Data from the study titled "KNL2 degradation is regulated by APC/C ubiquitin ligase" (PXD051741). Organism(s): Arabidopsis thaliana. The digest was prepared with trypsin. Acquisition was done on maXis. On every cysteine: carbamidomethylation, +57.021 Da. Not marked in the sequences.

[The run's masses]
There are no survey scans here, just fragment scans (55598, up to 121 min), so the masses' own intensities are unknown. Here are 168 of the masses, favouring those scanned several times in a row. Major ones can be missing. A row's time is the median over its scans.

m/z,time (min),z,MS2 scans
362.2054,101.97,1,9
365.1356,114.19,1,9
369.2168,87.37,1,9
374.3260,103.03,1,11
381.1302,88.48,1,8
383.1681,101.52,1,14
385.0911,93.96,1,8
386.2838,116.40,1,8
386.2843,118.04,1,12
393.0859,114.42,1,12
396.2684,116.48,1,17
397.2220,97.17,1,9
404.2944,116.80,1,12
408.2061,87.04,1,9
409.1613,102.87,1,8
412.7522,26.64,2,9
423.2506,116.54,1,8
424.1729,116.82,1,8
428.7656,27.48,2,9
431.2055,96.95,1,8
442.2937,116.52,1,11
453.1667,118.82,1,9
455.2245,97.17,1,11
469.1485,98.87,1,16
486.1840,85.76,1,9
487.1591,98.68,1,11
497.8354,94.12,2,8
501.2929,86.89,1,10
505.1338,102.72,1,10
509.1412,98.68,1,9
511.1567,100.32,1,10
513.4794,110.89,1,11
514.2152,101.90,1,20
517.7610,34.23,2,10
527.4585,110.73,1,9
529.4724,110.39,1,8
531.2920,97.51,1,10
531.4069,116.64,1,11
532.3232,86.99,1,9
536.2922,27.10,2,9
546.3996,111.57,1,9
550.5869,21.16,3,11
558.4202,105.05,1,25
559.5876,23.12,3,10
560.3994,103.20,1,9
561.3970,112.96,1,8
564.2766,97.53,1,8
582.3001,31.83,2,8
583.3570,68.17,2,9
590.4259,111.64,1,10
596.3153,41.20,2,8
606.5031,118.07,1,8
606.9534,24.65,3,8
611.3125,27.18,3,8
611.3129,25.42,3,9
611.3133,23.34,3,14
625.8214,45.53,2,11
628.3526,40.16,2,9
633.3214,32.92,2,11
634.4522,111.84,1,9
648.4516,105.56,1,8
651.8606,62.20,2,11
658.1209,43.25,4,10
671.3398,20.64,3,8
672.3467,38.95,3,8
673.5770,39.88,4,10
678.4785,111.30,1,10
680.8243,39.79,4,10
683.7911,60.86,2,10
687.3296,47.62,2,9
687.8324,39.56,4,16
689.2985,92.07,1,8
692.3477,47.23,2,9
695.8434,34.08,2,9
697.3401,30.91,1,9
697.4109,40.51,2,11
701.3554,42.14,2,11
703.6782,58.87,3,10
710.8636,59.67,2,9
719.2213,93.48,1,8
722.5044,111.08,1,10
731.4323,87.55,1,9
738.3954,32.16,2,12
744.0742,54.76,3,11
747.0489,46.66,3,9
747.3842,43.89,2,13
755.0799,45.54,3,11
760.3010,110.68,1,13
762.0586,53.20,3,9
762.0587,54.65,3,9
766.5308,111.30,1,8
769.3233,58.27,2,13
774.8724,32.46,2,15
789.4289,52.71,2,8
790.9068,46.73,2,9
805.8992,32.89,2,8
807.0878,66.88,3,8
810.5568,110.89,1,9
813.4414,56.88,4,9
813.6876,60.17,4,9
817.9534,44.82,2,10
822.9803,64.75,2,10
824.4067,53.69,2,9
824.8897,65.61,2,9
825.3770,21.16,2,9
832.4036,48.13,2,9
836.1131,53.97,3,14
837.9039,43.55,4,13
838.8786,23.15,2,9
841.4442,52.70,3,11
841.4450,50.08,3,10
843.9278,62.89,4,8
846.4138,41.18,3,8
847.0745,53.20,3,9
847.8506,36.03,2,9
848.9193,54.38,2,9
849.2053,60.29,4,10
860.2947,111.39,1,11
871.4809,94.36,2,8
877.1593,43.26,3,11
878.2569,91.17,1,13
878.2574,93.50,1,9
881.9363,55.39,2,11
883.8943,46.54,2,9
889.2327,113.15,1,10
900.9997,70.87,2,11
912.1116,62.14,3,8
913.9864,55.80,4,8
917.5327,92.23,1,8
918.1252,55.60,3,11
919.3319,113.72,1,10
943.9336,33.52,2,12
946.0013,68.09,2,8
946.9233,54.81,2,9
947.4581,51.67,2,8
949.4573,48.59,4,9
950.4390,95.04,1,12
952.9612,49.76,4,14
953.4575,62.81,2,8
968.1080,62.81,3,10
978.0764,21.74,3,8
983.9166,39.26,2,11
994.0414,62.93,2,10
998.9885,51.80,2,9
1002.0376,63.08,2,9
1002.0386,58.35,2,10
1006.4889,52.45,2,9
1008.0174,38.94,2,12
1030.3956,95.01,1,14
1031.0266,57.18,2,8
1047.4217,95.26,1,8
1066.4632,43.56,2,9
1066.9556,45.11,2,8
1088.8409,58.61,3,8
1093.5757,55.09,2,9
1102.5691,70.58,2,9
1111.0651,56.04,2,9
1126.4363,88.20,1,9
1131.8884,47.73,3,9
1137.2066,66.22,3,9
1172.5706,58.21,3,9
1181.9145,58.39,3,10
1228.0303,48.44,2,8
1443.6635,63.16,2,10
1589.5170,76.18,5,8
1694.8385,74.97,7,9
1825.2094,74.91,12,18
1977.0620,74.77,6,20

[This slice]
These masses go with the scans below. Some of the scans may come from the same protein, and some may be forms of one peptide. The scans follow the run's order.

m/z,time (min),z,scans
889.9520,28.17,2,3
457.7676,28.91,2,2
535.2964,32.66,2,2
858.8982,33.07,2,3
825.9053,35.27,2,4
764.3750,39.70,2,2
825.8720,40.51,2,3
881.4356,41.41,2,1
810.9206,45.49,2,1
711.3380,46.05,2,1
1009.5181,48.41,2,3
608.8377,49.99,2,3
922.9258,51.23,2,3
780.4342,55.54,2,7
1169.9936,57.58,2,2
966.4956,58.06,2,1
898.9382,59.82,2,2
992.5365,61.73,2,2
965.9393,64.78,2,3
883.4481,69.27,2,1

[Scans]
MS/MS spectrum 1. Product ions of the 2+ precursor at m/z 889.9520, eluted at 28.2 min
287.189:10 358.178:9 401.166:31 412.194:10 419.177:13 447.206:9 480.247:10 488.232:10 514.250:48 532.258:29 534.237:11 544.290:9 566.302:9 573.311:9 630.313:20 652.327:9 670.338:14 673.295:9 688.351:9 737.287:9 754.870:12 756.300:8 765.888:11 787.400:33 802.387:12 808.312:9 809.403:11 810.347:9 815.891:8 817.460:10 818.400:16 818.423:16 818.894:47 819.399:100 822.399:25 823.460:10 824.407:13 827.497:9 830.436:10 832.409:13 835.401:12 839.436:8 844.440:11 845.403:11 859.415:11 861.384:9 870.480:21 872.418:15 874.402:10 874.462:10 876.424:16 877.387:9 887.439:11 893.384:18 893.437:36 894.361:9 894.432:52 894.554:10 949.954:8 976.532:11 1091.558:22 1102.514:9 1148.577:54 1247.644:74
Suggested sequence: DTTTIVGDGSTEEVVKK, probability 0.90
Protein: Chaperonin 60 subunit beta 3, chloroplastic (CPN60B3, C0Z361)
Ion assignments: y12 1247.644, y11 1148.577, b5-H2O 514.250, b4-H2O 401.166, b5 532.258, y10 1091.558, b7-H2O 670.338, b4 419.177, y9 976.532, b7 688.351

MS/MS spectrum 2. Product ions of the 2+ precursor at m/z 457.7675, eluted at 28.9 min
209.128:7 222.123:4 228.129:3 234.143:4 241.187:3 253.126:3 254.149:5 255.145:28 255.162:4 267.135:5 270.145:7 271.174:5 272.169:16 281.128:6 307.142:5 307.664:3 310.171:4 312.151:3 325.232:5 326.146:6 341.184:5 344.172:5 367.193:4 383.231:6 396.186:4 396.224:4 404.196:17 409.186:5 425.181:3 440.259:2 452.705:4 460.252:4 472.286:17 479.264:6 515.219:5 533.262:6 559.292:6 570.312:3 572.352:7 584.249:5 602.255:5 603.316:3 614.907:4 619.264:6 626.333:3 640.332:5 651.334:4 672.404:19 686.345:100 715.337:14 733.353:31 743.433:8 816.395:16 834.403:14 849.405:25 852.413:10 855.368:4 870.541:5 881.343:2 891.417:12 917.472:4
Suggested sequence: LESISLPR, probability 0.90
Protein: FBD domain-containing protein (AXX17_At5g22000, A0A178UFI7)
Ion assignments: y2-NH3 255.145, y6 672.404, y4 472.286, y2 272.169, b3-H2O 312.151

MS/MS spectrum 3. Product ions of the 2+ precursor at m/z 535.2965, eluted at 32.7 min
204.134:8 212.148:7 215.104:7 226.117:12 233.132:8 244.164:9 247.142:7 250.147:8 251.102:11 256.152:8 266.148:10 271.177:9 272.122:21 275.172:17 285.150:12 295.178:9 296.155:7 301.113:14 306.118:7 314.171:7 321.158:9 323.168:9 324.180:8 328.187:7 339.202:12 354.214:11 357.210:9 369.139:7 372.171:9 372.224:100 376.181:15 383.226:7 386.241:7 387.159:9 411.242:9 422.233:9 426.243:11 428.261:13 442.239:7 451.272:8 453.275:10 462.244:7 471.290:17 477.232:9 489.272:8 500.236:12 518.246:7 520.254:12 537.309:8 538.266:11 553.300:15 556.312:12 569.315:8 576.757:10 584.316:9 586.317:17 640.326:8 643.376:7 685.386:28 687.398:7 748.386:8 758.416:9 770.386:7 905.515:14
Suggested sequence: YAGNVIIYR at M+1, probability 0.40; something unlisted, probability 0.60
Protein: Sucrase/ferredoxin-like family protein (C24_LOCUS19318, A0A5S9XW38), if the peptide is right
Ion assignments: y8 905.515, y2-NH3 321.158, y3 451.272

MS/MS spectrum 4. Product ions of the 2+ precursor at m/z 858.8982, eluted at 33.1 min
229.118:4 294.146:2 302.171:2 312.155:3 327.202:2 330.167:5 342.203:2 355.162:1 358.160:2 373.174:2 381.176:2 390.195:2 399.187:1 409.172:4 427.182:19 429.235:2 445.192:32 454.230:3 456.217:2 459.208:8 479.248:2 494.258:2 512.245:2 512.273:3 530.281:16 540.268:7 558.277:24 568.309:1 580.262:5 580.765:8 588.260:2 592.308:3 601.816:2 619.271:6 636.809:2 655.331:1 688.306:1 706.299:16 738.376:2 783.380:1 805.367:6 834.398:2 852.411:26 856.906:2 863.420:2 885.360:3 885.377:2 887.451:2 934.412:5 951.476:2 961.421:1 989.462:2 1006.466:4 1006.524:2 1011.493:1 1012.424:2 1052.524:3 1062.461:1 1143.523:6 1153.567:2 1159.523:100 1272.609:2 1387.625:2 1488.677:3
Suggested sequence: EVTDIPQEVSGGDDGAK, probability 0.99
Protein: hypothetical protein (At1g27090, A0A178W3A8)
Ion assignments: y12 1159.523, b4 445.192, b5 558.277, b4-H2O 427.182, y8 706.299, a5 530.281, b5-H2O 540.268, y9 805.367, y7 619.271, y12++ 580.262, y10 934.412, b3 330.167, b2 229.118, internal DIPQ 454.230, b3-H2O 312.155, y15 1488.677, y13 1272.609, y4 390.195, internal VTDI 429.235, y4-NH3 373.174, a3 302.171, y14 1387.625, y13++ 636.809, b7 783.380, b9 1011.493, b6 655.331, y11 1062.461, internal PQE 355.162

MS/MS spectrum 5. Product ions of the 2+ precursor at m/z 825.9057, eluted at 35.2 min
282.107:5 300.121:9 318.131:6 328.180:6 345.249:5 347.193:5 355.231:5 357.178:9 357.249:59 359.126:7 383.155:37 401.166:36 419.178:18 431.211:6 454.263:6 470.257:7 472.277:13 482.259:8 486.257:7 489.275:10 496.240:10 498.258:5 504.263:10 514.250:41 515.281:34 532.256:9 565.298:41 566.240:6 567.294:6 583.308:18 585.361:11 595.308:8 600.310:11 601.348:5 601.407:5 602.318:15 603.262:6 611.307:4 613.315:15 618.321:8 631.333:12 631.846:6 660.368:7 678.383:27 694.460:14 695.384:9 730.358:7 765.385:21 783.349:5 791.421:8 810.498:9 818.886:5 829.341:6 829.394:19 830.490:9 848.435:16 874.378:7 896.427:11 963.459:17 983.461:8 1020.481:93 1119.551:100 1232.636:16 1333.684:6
Relative to scan 1, the neutral mass is about 128.09 Da lighter. Shared peaks include scan 1's b4 and b5. Shifted by that mass: that scan's y9 to 848.435 (y8 here), y10 to 963.459 (y9 here), y11 to 1020.481 (y10 here), y12 to 1119.551 (y11 here).
Suggested sequence: DTTTIVGDGSTEEVVK, probability 0.99
Protein: Chaperonin 60 subunit beta 3, chloroplastic (CPN60B3, C0Z361)
Ion assignments: y11 1119.551, y10 1020.481, b5-H2O 514.250, b4-H2O 401.166, b4 419.178, y9 963.459, y8 848.435, y12 1232.636, b6-H2O 613.315, b6 631.333, a5 504.263, b5 532.256, b3-H2O 300.121, y7 791.421, b3 318.131, y13 1333.684, y3 345.249

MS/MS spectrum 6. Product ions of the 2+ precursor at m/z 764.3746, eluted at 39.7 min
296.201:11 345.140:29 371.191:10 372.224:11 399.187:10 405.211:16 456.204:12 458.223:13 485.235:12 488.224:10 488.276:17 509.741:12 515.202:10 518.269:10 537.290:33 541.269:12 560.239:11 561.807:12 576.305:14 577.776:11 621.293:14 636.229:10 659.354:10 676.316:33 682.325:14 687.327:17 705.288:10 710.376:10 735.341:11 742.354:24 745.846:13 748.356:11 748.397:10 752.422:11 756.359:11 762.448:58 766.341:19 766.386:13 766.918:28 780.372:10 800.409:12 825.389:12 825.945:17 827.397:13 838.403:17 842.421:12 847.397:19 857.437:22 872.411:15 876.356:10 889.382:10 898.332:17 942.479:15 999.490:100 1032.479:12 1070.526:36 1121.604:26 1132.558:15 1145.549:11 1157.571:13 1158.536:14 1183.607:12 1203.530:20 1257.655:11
Suggested sequence: SEQLAGTVQFYER, probability 0.99
Protein: Sucrase/ferredoxin-like family protein (C24_LOCUS19318, A0A5S9XW38)
Ion assignments: y8 999.490, y9 1070.526, b3 345.140, y5 742.354, b7 687.327, y7 942.479, b4 458.223, y10 1183.607, internal EQL 371.191

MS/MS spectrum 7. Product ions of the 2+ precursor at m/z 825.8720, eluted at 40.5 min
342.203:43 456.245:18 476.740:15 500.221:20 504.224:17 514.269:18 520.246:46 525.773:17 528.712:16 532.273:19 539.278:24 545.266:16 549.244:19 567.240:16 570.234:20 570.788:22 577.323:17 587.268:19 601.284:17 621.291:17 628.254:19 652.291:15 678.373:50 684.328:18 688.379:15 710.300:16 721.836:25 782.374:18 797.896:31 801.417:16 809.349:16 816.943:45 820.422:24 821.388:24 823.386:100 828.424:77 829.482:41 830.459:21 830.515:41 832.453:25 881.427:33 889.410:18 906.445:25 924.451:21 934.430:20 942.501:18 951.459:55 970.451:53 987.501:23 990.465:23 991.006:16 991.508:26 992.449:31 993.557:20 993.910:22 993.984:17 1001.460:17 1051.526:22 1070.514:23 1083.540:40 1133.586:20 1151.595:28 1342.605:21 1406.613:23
Suggested sequence: IMASDYFTTTPEM(ox)K, probability 0.90
Protein: hypothetical protein (At1g27090, A0A178W3A8)
Ion assignments: y7 823.386, y8 970.451, y4 520.246, y12 1406.613, b5-H2O 500.221, y4-CH4SO 456.245, y5 621.291

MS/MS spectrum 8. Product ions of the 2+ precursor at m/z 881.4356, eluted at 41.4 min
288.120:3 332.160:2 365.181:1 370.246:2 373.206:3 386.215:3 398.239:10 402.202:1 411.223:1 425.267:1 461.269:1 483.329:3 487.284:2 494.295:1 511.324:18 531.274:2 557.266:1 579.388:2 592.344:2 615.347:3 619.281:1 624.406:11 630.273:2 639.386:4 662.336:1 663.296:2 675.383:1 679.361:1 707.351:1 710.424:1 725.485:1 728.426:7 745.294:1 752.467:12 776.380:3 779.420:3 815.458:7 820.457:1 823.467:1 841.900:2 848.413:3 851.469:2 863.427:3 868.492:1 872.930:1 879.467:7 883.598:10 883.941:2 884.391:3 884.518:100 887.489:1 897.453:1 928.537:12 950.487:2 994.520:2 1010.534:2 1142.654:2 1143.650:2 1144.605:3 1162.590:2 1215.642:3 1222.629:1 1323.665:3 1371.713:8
Suggested sequence: ATASSEASEGPVMGLINK, probability 0.60; something unlisted, probability 0.40
Protein: hypothetical protein (At1g27090, A0A178W3A8), if the peptide is right
Ion assignments: y9 928.537, y12 1215.642, y11 1144.605, prec-NH3++ 872.930, y14-H2O++ 707.351, y6 675.383

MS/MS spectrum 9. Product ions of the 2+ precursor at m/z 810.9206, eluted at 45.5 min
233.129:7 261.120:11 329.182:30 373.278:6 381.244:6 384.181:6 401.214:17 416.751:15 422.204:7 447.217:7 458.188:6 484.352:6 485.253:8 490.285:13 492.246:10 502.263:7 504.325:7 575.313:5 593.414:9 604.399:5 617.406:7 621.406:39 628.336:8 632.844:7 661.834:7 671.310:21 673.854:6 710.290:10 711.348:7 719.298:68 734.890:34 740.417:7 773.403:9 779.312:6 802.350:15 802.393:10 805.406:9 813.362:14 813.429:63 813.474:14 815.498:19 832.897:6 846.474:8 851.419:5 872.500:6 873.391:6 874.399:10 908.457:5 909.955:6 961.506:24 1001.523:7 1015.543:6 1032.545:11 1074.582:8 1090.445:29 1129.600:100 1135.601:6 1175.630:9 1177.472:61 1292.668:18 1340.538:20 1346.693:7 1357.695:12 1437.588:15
Suggested sequence: SLQYPAGYLGAVPER, probability 0.90
Protein: Threonine dehydratase biosynthetic, chloroplastic (OMR1, Q9ZSS6)
Ion assignments: y11 1129.600, b3 329.182, y9 961.506, y12 1292.668, y3 401.214, y10 1032.545, b4 492.246, y6 628.336, internal LQYP 502.263, y3-NH3 384.181

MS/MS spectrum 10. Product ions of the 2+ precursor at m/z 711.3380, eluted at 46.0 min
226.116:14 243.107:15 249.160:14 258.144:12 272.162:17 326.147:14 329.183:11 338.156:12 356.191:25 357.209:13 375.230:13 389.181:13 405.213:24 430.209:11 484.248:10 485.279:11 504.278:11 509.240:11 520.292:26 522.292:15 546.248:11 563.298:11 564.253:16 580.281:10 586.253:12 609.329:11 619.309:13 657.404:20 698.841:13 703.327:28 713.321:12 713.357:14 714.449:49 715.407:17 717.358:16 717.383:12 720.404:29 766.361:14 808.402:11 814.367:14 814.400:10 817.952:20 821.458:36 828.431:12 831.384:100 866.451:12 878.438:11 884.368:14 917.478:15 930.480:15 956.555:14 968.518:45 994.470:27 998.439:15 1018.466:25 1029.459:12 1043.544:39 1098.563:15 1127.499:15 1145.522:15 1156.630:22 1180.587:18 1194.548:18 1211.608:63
Suggested sequence: YLQWPDDESLR, probability 0.99
Protein: AT5g12010/F14F18_180 (At5g12010, Q9LYH2)
Ion assignments: y7 831.384, b3 405.213, y9-H2O++ 564.253, y9 1145.522, y9-H2O 1127.499, y7-NH3 814.367, a2 249.160, y3 375.230, y5 619.309, y4 504.278, y8++ 509.240

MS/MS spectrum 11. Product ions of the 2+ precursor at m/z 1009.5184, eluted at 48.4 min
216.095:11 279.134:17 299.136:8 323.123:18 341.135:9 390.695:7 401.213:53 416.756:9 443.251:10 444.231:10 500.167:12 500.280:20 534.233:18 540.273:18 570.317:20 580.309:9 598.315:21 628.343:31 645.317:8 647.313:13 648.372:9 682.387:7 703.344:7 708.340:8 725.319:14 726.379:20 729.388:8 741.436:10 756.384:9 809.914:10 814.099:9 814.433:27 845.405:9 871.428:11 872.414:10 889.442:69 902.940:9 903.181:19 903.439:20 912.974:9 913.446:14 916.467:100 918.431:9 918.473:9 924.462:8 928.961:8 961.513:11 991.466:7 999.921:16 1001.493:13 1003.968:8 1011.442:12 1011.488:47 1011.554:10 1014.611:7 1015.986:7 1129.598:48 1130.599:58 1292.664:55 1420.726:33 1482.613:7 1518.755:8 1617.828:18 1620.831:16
Against scan 9, this peptide measures about 397.20 Da heavier. Recurring here: that scan's y3, y6, y9, y11 and y12. Shifted by that mass: scan 9's b3 to 726.379 (b7 here), b4 to 889.442 (b8 here).
Suggested sequence: VSPNSLQYPAGYLGAVPER, probability 0.99
Protein: Threonine dehydratase biosynthetic, chloroplastic (OMR1, Q9ZSS6)
Ion assignments: y17++ 916.467, b8 889.442, y11 iso1 1130.599, y12 1292.664, y3 401.213, y11 1129.598, y13 1420.726, y6 628.343, b6 598.315, y4 500.280, b7 726.379, b16 1617.828, y15 1620.831, b8-H2O 871.428, y9 961.513, y7 741.436, b8-NH3 872.414, b6-H2O 580.309, b15 1518.755, internal SPN 299.136, internal PNSLQY 703.344

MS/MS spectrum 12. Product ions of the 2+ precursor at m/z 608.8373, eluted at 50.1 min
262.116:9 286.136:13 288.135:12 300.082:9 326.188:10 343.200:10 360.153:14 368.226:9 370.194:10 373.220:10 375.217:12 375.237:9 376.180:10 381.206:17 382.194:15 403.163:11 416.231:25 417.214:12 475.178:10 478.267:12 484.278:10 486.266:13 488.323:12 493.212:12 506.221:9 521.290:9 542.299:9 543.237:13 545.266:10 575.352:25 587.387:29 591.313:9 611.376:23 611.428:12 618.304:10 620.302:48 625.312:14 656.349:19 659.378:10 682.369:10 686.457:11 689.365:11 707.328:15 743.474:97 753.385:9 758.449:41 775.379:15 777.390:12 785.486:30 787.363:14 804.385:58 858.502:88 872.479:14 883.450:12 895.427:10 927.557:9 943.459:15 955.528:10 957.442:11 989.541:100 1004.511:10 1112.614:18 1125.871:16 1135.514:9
Suggested sequence: NLMDGVVLVTR, probability 0.99
Protein: Threonine dehydratase biosynthetic, chloroplastic (OMR1, Q9ZSS6)
Ion assignments: y9 989.541, y7 743.474, y8 858.502, y5 587.387, y9-H2O++ 486.266, y4 488.323, internal MDGV 403.163, y6 686.457, y3 375.237

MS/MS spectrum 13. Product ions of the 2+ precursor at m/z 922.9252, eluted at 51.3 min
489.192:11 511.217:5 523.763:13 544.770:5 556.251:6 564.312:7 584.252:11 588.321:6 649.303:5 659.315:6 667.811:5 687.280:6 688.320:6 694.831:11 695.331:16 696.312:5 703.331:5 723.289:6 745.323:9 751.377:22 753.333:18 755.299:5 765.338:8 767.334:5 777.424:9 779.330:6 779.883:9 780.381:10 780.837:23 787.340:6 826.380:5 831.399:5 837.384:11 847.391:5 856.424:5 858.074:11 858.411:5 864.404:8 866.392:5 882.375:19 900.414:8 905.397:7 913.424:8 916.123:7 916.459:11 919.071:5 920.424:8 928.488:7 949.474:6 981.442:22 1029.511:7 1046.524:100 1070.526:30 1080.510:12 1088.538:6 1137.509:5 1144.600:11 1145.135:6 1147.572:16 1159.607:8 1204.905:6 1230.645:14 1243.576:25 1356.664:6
Suggested sequence: SAENSLYVVEGMQFDR, probability 0.90
Protein: Chaperonin 60 subunit beta 3, chloroplastic (CPN60B3, C0Z361)
Ion assignments: y10 1243.576, y8 981.442, y7 882.375, y6 753.333, y9 1080.510, b5 489.192, b8 864.404, b7 765.338, y11 1356.664, y5 696.312

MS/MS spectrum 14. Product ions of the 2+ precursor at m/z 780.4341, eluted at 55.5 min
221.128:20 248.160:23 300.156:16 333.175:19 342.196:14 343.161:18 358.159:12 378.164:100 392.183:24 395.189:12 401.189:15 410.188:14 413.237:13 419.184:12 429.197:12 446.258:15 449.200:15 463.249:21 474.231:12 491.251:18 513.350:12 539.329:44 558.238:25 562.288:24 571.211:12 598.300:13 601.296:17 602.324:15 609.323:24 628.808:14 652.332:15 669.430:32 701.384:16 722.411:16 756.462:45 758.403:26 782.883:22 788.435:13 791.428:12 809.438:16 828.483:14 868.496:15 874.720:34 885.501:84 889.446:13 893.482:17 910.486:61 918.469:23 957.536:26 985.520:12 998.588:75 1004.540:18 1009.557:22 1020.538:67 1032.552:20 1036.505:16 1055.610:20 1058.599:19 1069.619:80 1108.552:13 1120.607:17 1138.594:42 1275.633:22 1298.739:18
Suggested sequence: VYDIAIESPLQLAK, probability 0.90
Protein: Threonine dehydratase biosynthetic, chloroplastic (OMR1, Q9ZSS6)
Ion assignments: b3 378.164, y8 885.501, y10 1069.619, y9 998.588, y7 756.462, y6 669.430, internal YDI 392.183, b5 562.288, b4 491.251, internal DIA 300.156, internal DIAI 413.237

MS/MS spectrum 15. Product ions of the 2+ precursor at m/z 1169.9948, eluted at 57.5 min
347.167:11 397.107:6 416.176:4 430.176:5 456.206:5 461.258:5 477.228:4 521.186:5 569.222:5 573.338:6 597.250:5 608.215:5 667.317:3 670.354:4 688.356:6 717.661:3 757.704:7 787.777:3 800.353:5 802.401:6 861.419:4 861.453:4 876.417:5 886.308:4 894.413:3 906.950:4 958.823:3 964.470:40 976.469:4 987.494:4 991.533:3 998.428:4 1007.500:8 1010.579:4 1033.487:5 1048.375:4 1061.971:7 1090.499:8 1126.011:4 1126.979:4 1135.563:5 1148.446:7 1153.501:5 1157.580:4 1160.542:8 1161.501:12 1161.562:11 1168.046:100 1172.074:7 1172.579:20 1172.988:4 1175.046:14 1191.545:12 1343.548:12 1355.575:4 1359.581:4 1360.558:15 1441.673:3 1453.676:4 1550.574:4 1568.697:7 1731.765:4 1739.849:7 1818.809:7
Suggested sequence: SCCLSYDYVTDDATDLLGDR, probability 0.99
Protein: hypothetical protein (At1g27090, A0A178W3A8)
Ion assignments: y11 1191.545, y3 347.167, y10 1090.499, y14 1568.697, y16 1818.809, b9 1148.446, y6 688.356, y5 573.338, b4 521.186, b5 608.215, b7 886.308, y15 1731.765, b13 1550.574, y6-H2O 670.354, y13 1453.676

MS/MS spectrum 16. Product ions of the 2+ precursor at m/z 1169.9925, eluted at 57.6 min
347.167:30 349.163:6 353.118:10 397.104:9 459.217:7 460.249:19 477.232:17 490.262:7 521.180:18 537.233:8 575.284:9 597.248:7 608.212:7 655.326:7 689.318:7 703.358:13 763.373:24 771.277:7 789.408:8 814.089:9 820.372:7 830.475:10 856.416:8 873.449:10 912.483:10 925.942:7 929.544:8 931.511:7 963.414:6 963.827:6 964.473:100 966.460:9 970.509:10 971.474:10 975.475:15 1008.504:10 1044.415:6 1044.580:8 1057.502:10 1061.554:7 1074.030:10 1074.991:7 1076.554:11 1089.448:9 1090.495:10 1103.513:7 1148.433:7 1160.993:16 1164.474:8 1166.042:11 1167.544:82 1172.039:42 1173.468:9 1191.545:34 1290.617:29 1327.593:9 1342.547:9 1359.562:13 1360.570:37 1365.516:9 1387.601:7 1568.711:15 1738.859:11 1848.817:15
The same precursor as scan 15 and at about the same time. Recurring here: that scan's b4, b5, b9, y3, y10, y11 and y14.
Suggested sequence: SCCLSYDYVTDDATDLLGDR, probability 0.99
Protein: hypothetical protein (At1g27090, A0A178W3A8)
Ion assignments: y11 1191.545, y3 347.167, y12 1290.617, y4 460.249, b4 521.180, prec-H2O++ 1160.993, y9 975.475, y14 1568.711, y10 1090.495, y7 789.408, y10-NH3++ 537.233, b5 608.212, b9 1148.433, b6 771.277

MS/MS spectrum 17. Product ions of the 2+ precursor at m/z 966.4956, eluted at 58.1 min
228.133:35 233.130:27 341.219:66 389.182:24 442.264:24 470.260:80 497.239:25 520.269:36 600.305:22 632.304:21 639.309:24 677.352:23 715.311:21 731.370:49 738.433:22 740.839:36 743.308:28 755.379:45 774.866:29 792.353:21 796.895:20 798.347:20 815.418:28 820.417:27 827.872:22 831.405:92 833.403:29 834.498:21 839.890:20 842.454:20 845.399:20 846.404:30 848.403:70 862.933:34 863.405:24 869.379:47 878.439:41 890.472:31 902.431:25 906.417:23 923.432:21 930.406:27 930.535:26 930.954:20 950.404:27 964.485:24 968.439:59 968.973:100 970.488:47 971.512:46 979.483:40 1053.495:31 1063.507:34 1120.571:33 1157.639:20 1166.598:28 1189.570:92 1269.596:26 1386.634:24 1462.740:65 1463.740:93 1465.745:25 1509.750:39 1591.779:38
Suggested sequence: NILEPAGALALAGAEAYCK, probability 0.90
Protein: Threonine dehydratase biosynthetic, chloroplastic (OMR1, Q9ZSS6)
Ion assignments: y15 iso1 1463.740, b4 470.260, b3 341.219, y15 1462.740, y8 869.379, y16 1591.779, b2 228.133, y10 1053.495, y11 1166.598, y13-NH3++ 639.309, a4 442.264, b7-H2O 677.352, y7 798.347

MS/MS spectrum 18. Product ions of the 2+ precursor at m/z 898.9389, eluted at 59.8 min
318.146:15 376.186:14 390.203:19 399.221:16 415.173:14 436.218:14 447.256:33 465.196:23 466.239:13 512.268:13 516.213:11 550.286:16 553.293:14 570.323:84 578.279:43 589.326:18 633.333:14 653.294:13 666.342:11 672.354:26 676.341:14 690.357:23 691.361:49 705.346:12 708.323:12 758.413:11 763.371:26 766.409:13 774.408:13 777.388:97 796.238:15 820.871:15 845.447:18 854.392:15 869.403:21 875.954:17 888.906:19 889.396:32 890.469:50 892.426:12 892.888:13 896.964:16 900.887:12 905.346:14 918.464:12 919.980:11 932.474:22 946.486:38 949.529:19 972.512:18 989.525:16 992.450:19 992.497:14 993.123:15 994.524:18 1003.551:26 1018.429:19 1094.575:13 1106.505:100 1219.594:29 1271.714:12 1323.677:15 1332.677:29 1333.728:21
Suggested sequence: STFELICDELNSAVAK, probability 0.90
Protein: AT5g12010/F14F18_180 (At5g12010, Q9LYH2)
Ion assignments: y10 1106.505, b6 691.361, b5 578.279, y9 946.486, y12 1332.677, y11 1219.594, b4 465.196, internal FEL 390.203, y6 589.326, a5 550.286, b3-H2O 318.146

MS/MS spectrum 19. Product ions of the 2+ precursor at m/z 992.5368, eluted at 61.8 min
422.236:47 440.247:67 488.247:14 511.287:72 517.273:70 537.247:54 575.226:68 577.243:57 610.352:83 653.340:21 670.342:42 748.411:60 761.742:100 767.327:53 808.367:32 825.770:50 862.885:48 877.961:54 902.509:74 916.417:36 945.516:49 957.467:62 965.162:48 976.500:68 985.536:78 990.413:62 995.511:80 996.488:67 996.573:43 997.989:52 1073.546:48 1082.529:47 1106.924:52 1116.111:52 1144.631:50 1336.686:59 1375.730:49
Suggested sequence: APLSAAVTEEISLATQLNR, probability 0.90
Protein: hypothetical protein (At1g27090, A0A178W3A8)
Ion assignments: b7 610.352, y8 902.509, b6 511.287, b5 440.247, y10 1144.631, b5-H2O 422.236

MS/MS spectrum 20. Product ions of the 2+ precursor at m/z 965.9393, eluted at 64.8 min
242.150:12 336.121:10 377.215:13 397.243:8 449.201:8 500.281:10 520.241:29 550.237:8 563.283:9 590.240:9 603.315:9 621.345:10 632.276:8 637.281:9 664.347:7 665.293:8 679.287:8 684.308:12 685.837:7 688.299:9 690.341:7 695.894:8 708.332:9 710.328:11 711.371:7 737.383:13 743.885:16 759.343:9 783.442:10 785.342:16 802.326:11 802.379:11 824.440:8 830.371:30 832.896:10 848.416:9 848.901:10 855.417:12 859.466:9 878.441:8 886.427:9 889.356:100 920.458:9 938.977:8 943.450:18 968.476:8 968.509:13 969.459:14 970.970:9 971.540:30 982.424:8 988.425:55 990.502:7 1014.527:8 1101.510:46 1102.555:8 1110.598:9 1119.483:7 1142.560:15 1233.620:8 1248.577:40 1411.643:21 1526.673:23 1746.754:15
Suggested sequence: ALGYDYFLVSDDDYFK, probability 0.99
Protein: Threonine dehydratase biosynthetic, chloroplastic (OMR1, Q9ZSS6)
Ion assignments: y7 889.356, y8 988.425, y9 1101.510, y10 1248.577, b7 830.371, b5 520.241, y12 1526.673, y11 1411.643, b8 943.450, y14 1746.754, b3 242.150, a7 802.379, y6 802.326, internal GYD 336.121, b6-H2O 665.293, internal LGYD 449.201

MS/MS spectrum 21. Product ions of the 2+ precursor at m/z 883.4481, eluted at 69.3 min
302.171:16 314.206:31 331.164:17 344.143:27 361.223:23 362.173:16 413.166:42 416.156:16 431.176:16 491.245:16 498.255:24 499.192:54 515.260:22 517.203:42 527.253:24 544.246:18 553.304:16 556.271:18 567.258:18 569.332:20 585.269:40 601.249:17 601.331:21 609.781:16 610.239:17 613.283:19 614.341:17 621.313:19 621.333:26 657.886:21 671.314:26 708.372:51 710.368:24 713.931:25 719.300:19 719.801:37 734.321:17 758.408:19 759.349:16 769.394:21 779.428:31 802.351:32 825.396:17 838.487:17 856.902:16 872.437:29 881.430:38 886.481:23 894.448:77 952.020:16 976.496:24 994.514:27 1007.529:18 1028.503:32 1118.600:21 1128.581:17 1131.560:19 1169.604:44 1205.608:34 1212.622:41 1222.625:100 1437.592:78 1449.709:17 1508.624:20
Suggested sequence: DLDSISQLWSLM(ox)VSR, probability 0.90
Protein: hypothetical protein (At1g27090, A0A178W3A8)
Ion assignments: y10 1222.625, y7 894.448, y6 708.372, b4-H2O 413.166, y10-NH3 1205.608, b8 872.437, b3 344.143, y5 621.333, y3 361.223, internal SQLW 515.260, y13++ 769.394, b6-H2O 613.283, y8 1007.529, b4 431.176, b7 759.349

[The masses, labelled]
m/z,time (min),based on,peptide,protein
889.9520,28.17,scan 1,DTTTIVGDGSTEEVVKK,CPN60B3
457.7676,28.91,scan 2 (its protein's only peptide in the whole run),LESISLPR,FBD domain-containing protein (A0A178UFI7) (rests on one peptide)
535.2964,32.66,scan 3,YAGNVIIYR at M+1 (only a guess),"Sucrase/ferredoxin-like family protein (A0A5S9XW38), if the peptide is right"
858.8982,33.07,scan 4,EVTDIPQEVSGGDDGAK,hypothetical protein (A0A178W3A8)
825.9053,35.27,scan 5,DTTTIVGDGSTEEVVK,CPN60B3
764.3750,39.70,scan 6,SEQLAGTVQFYER,Sucrase/ferredoxin-like family protein (A0A5S9XW38)
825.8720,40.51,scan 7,IMASDYFTTTPEM(ox)K,hypothetical protein (A0A178W3A8)
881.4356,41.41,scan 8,ATASSEASEGPVMGLINK (uncertain),"hypothetical protein (A0A178W3A8), if the peptide is right"
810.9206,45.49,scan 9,SLQYPAGYLGAVPER,OMR1
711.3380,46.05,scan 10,YLQWPDDESLR,AT5g12010/F14F18_180 (Q9LYH2)
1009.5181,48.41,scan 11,VSPNSLQYPAGYLGAVPER,OMR1
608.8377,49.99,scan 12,NLMDGVVLVTR,OMR1
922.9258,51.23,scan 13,SAENSLYVVEGMQFDR,CPN60B3
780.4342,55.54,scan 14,VYDIAIESPLQLAK,OMR1
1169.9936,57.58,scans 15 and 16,SCCLSYDYVTDDATDLLGDR,hypothetical protein (A0A178W3A8)
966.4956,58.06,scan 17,NILEPAGALALAGAEAYCK,OMR1
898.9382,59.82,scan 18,STFELICDELNSAVAK,AT5g12010/F14F18_180 (Q9LYH2)
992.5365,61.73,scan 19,APLSAAVTEEISLATQLNR,hypothetical protein (A0A178W3A8)
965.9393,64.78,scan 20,ALGYDYFLVSDDDYFK,OMR1
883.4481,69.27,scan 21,DLDSISQLWSLM(ox)VSR,hypothetical protein (A0A178W3A8)

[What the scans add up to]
- Scans 1, 5 and 13: 3 peptides of Chaperonin 60 subunit beta 3, chloroplastic (CPN60B3, C0Z361). These scans cover residues 232-247 and 378-394 of its 597 residues.
- Scans 4, 7, 15, 16, 19 and 21: 5 peptides of hypothetical protein (At1g27090, A0A178W3A8). These scans cover residues 71-89, 102-118, 152-186 and 234-247 of its 420 residues. Scan 8 may belong here too.
- Scans 9, 11, 12, 14, 17 and 20: 6 peptides of Threonine dehydratase biosynthetic, chloroplastic (OMR1, Q9ZSS6). These scans cover residues 62-80, 104-117, 337-347, 363-381 and 573-588 of its 592 residues.
- Scans 10 and 18: 2 peptides of AT5g12010/F14F18_180 (At5g12010, Q9LYH2). These scans cover residues 184-199 and 260-270 of its 502 residues.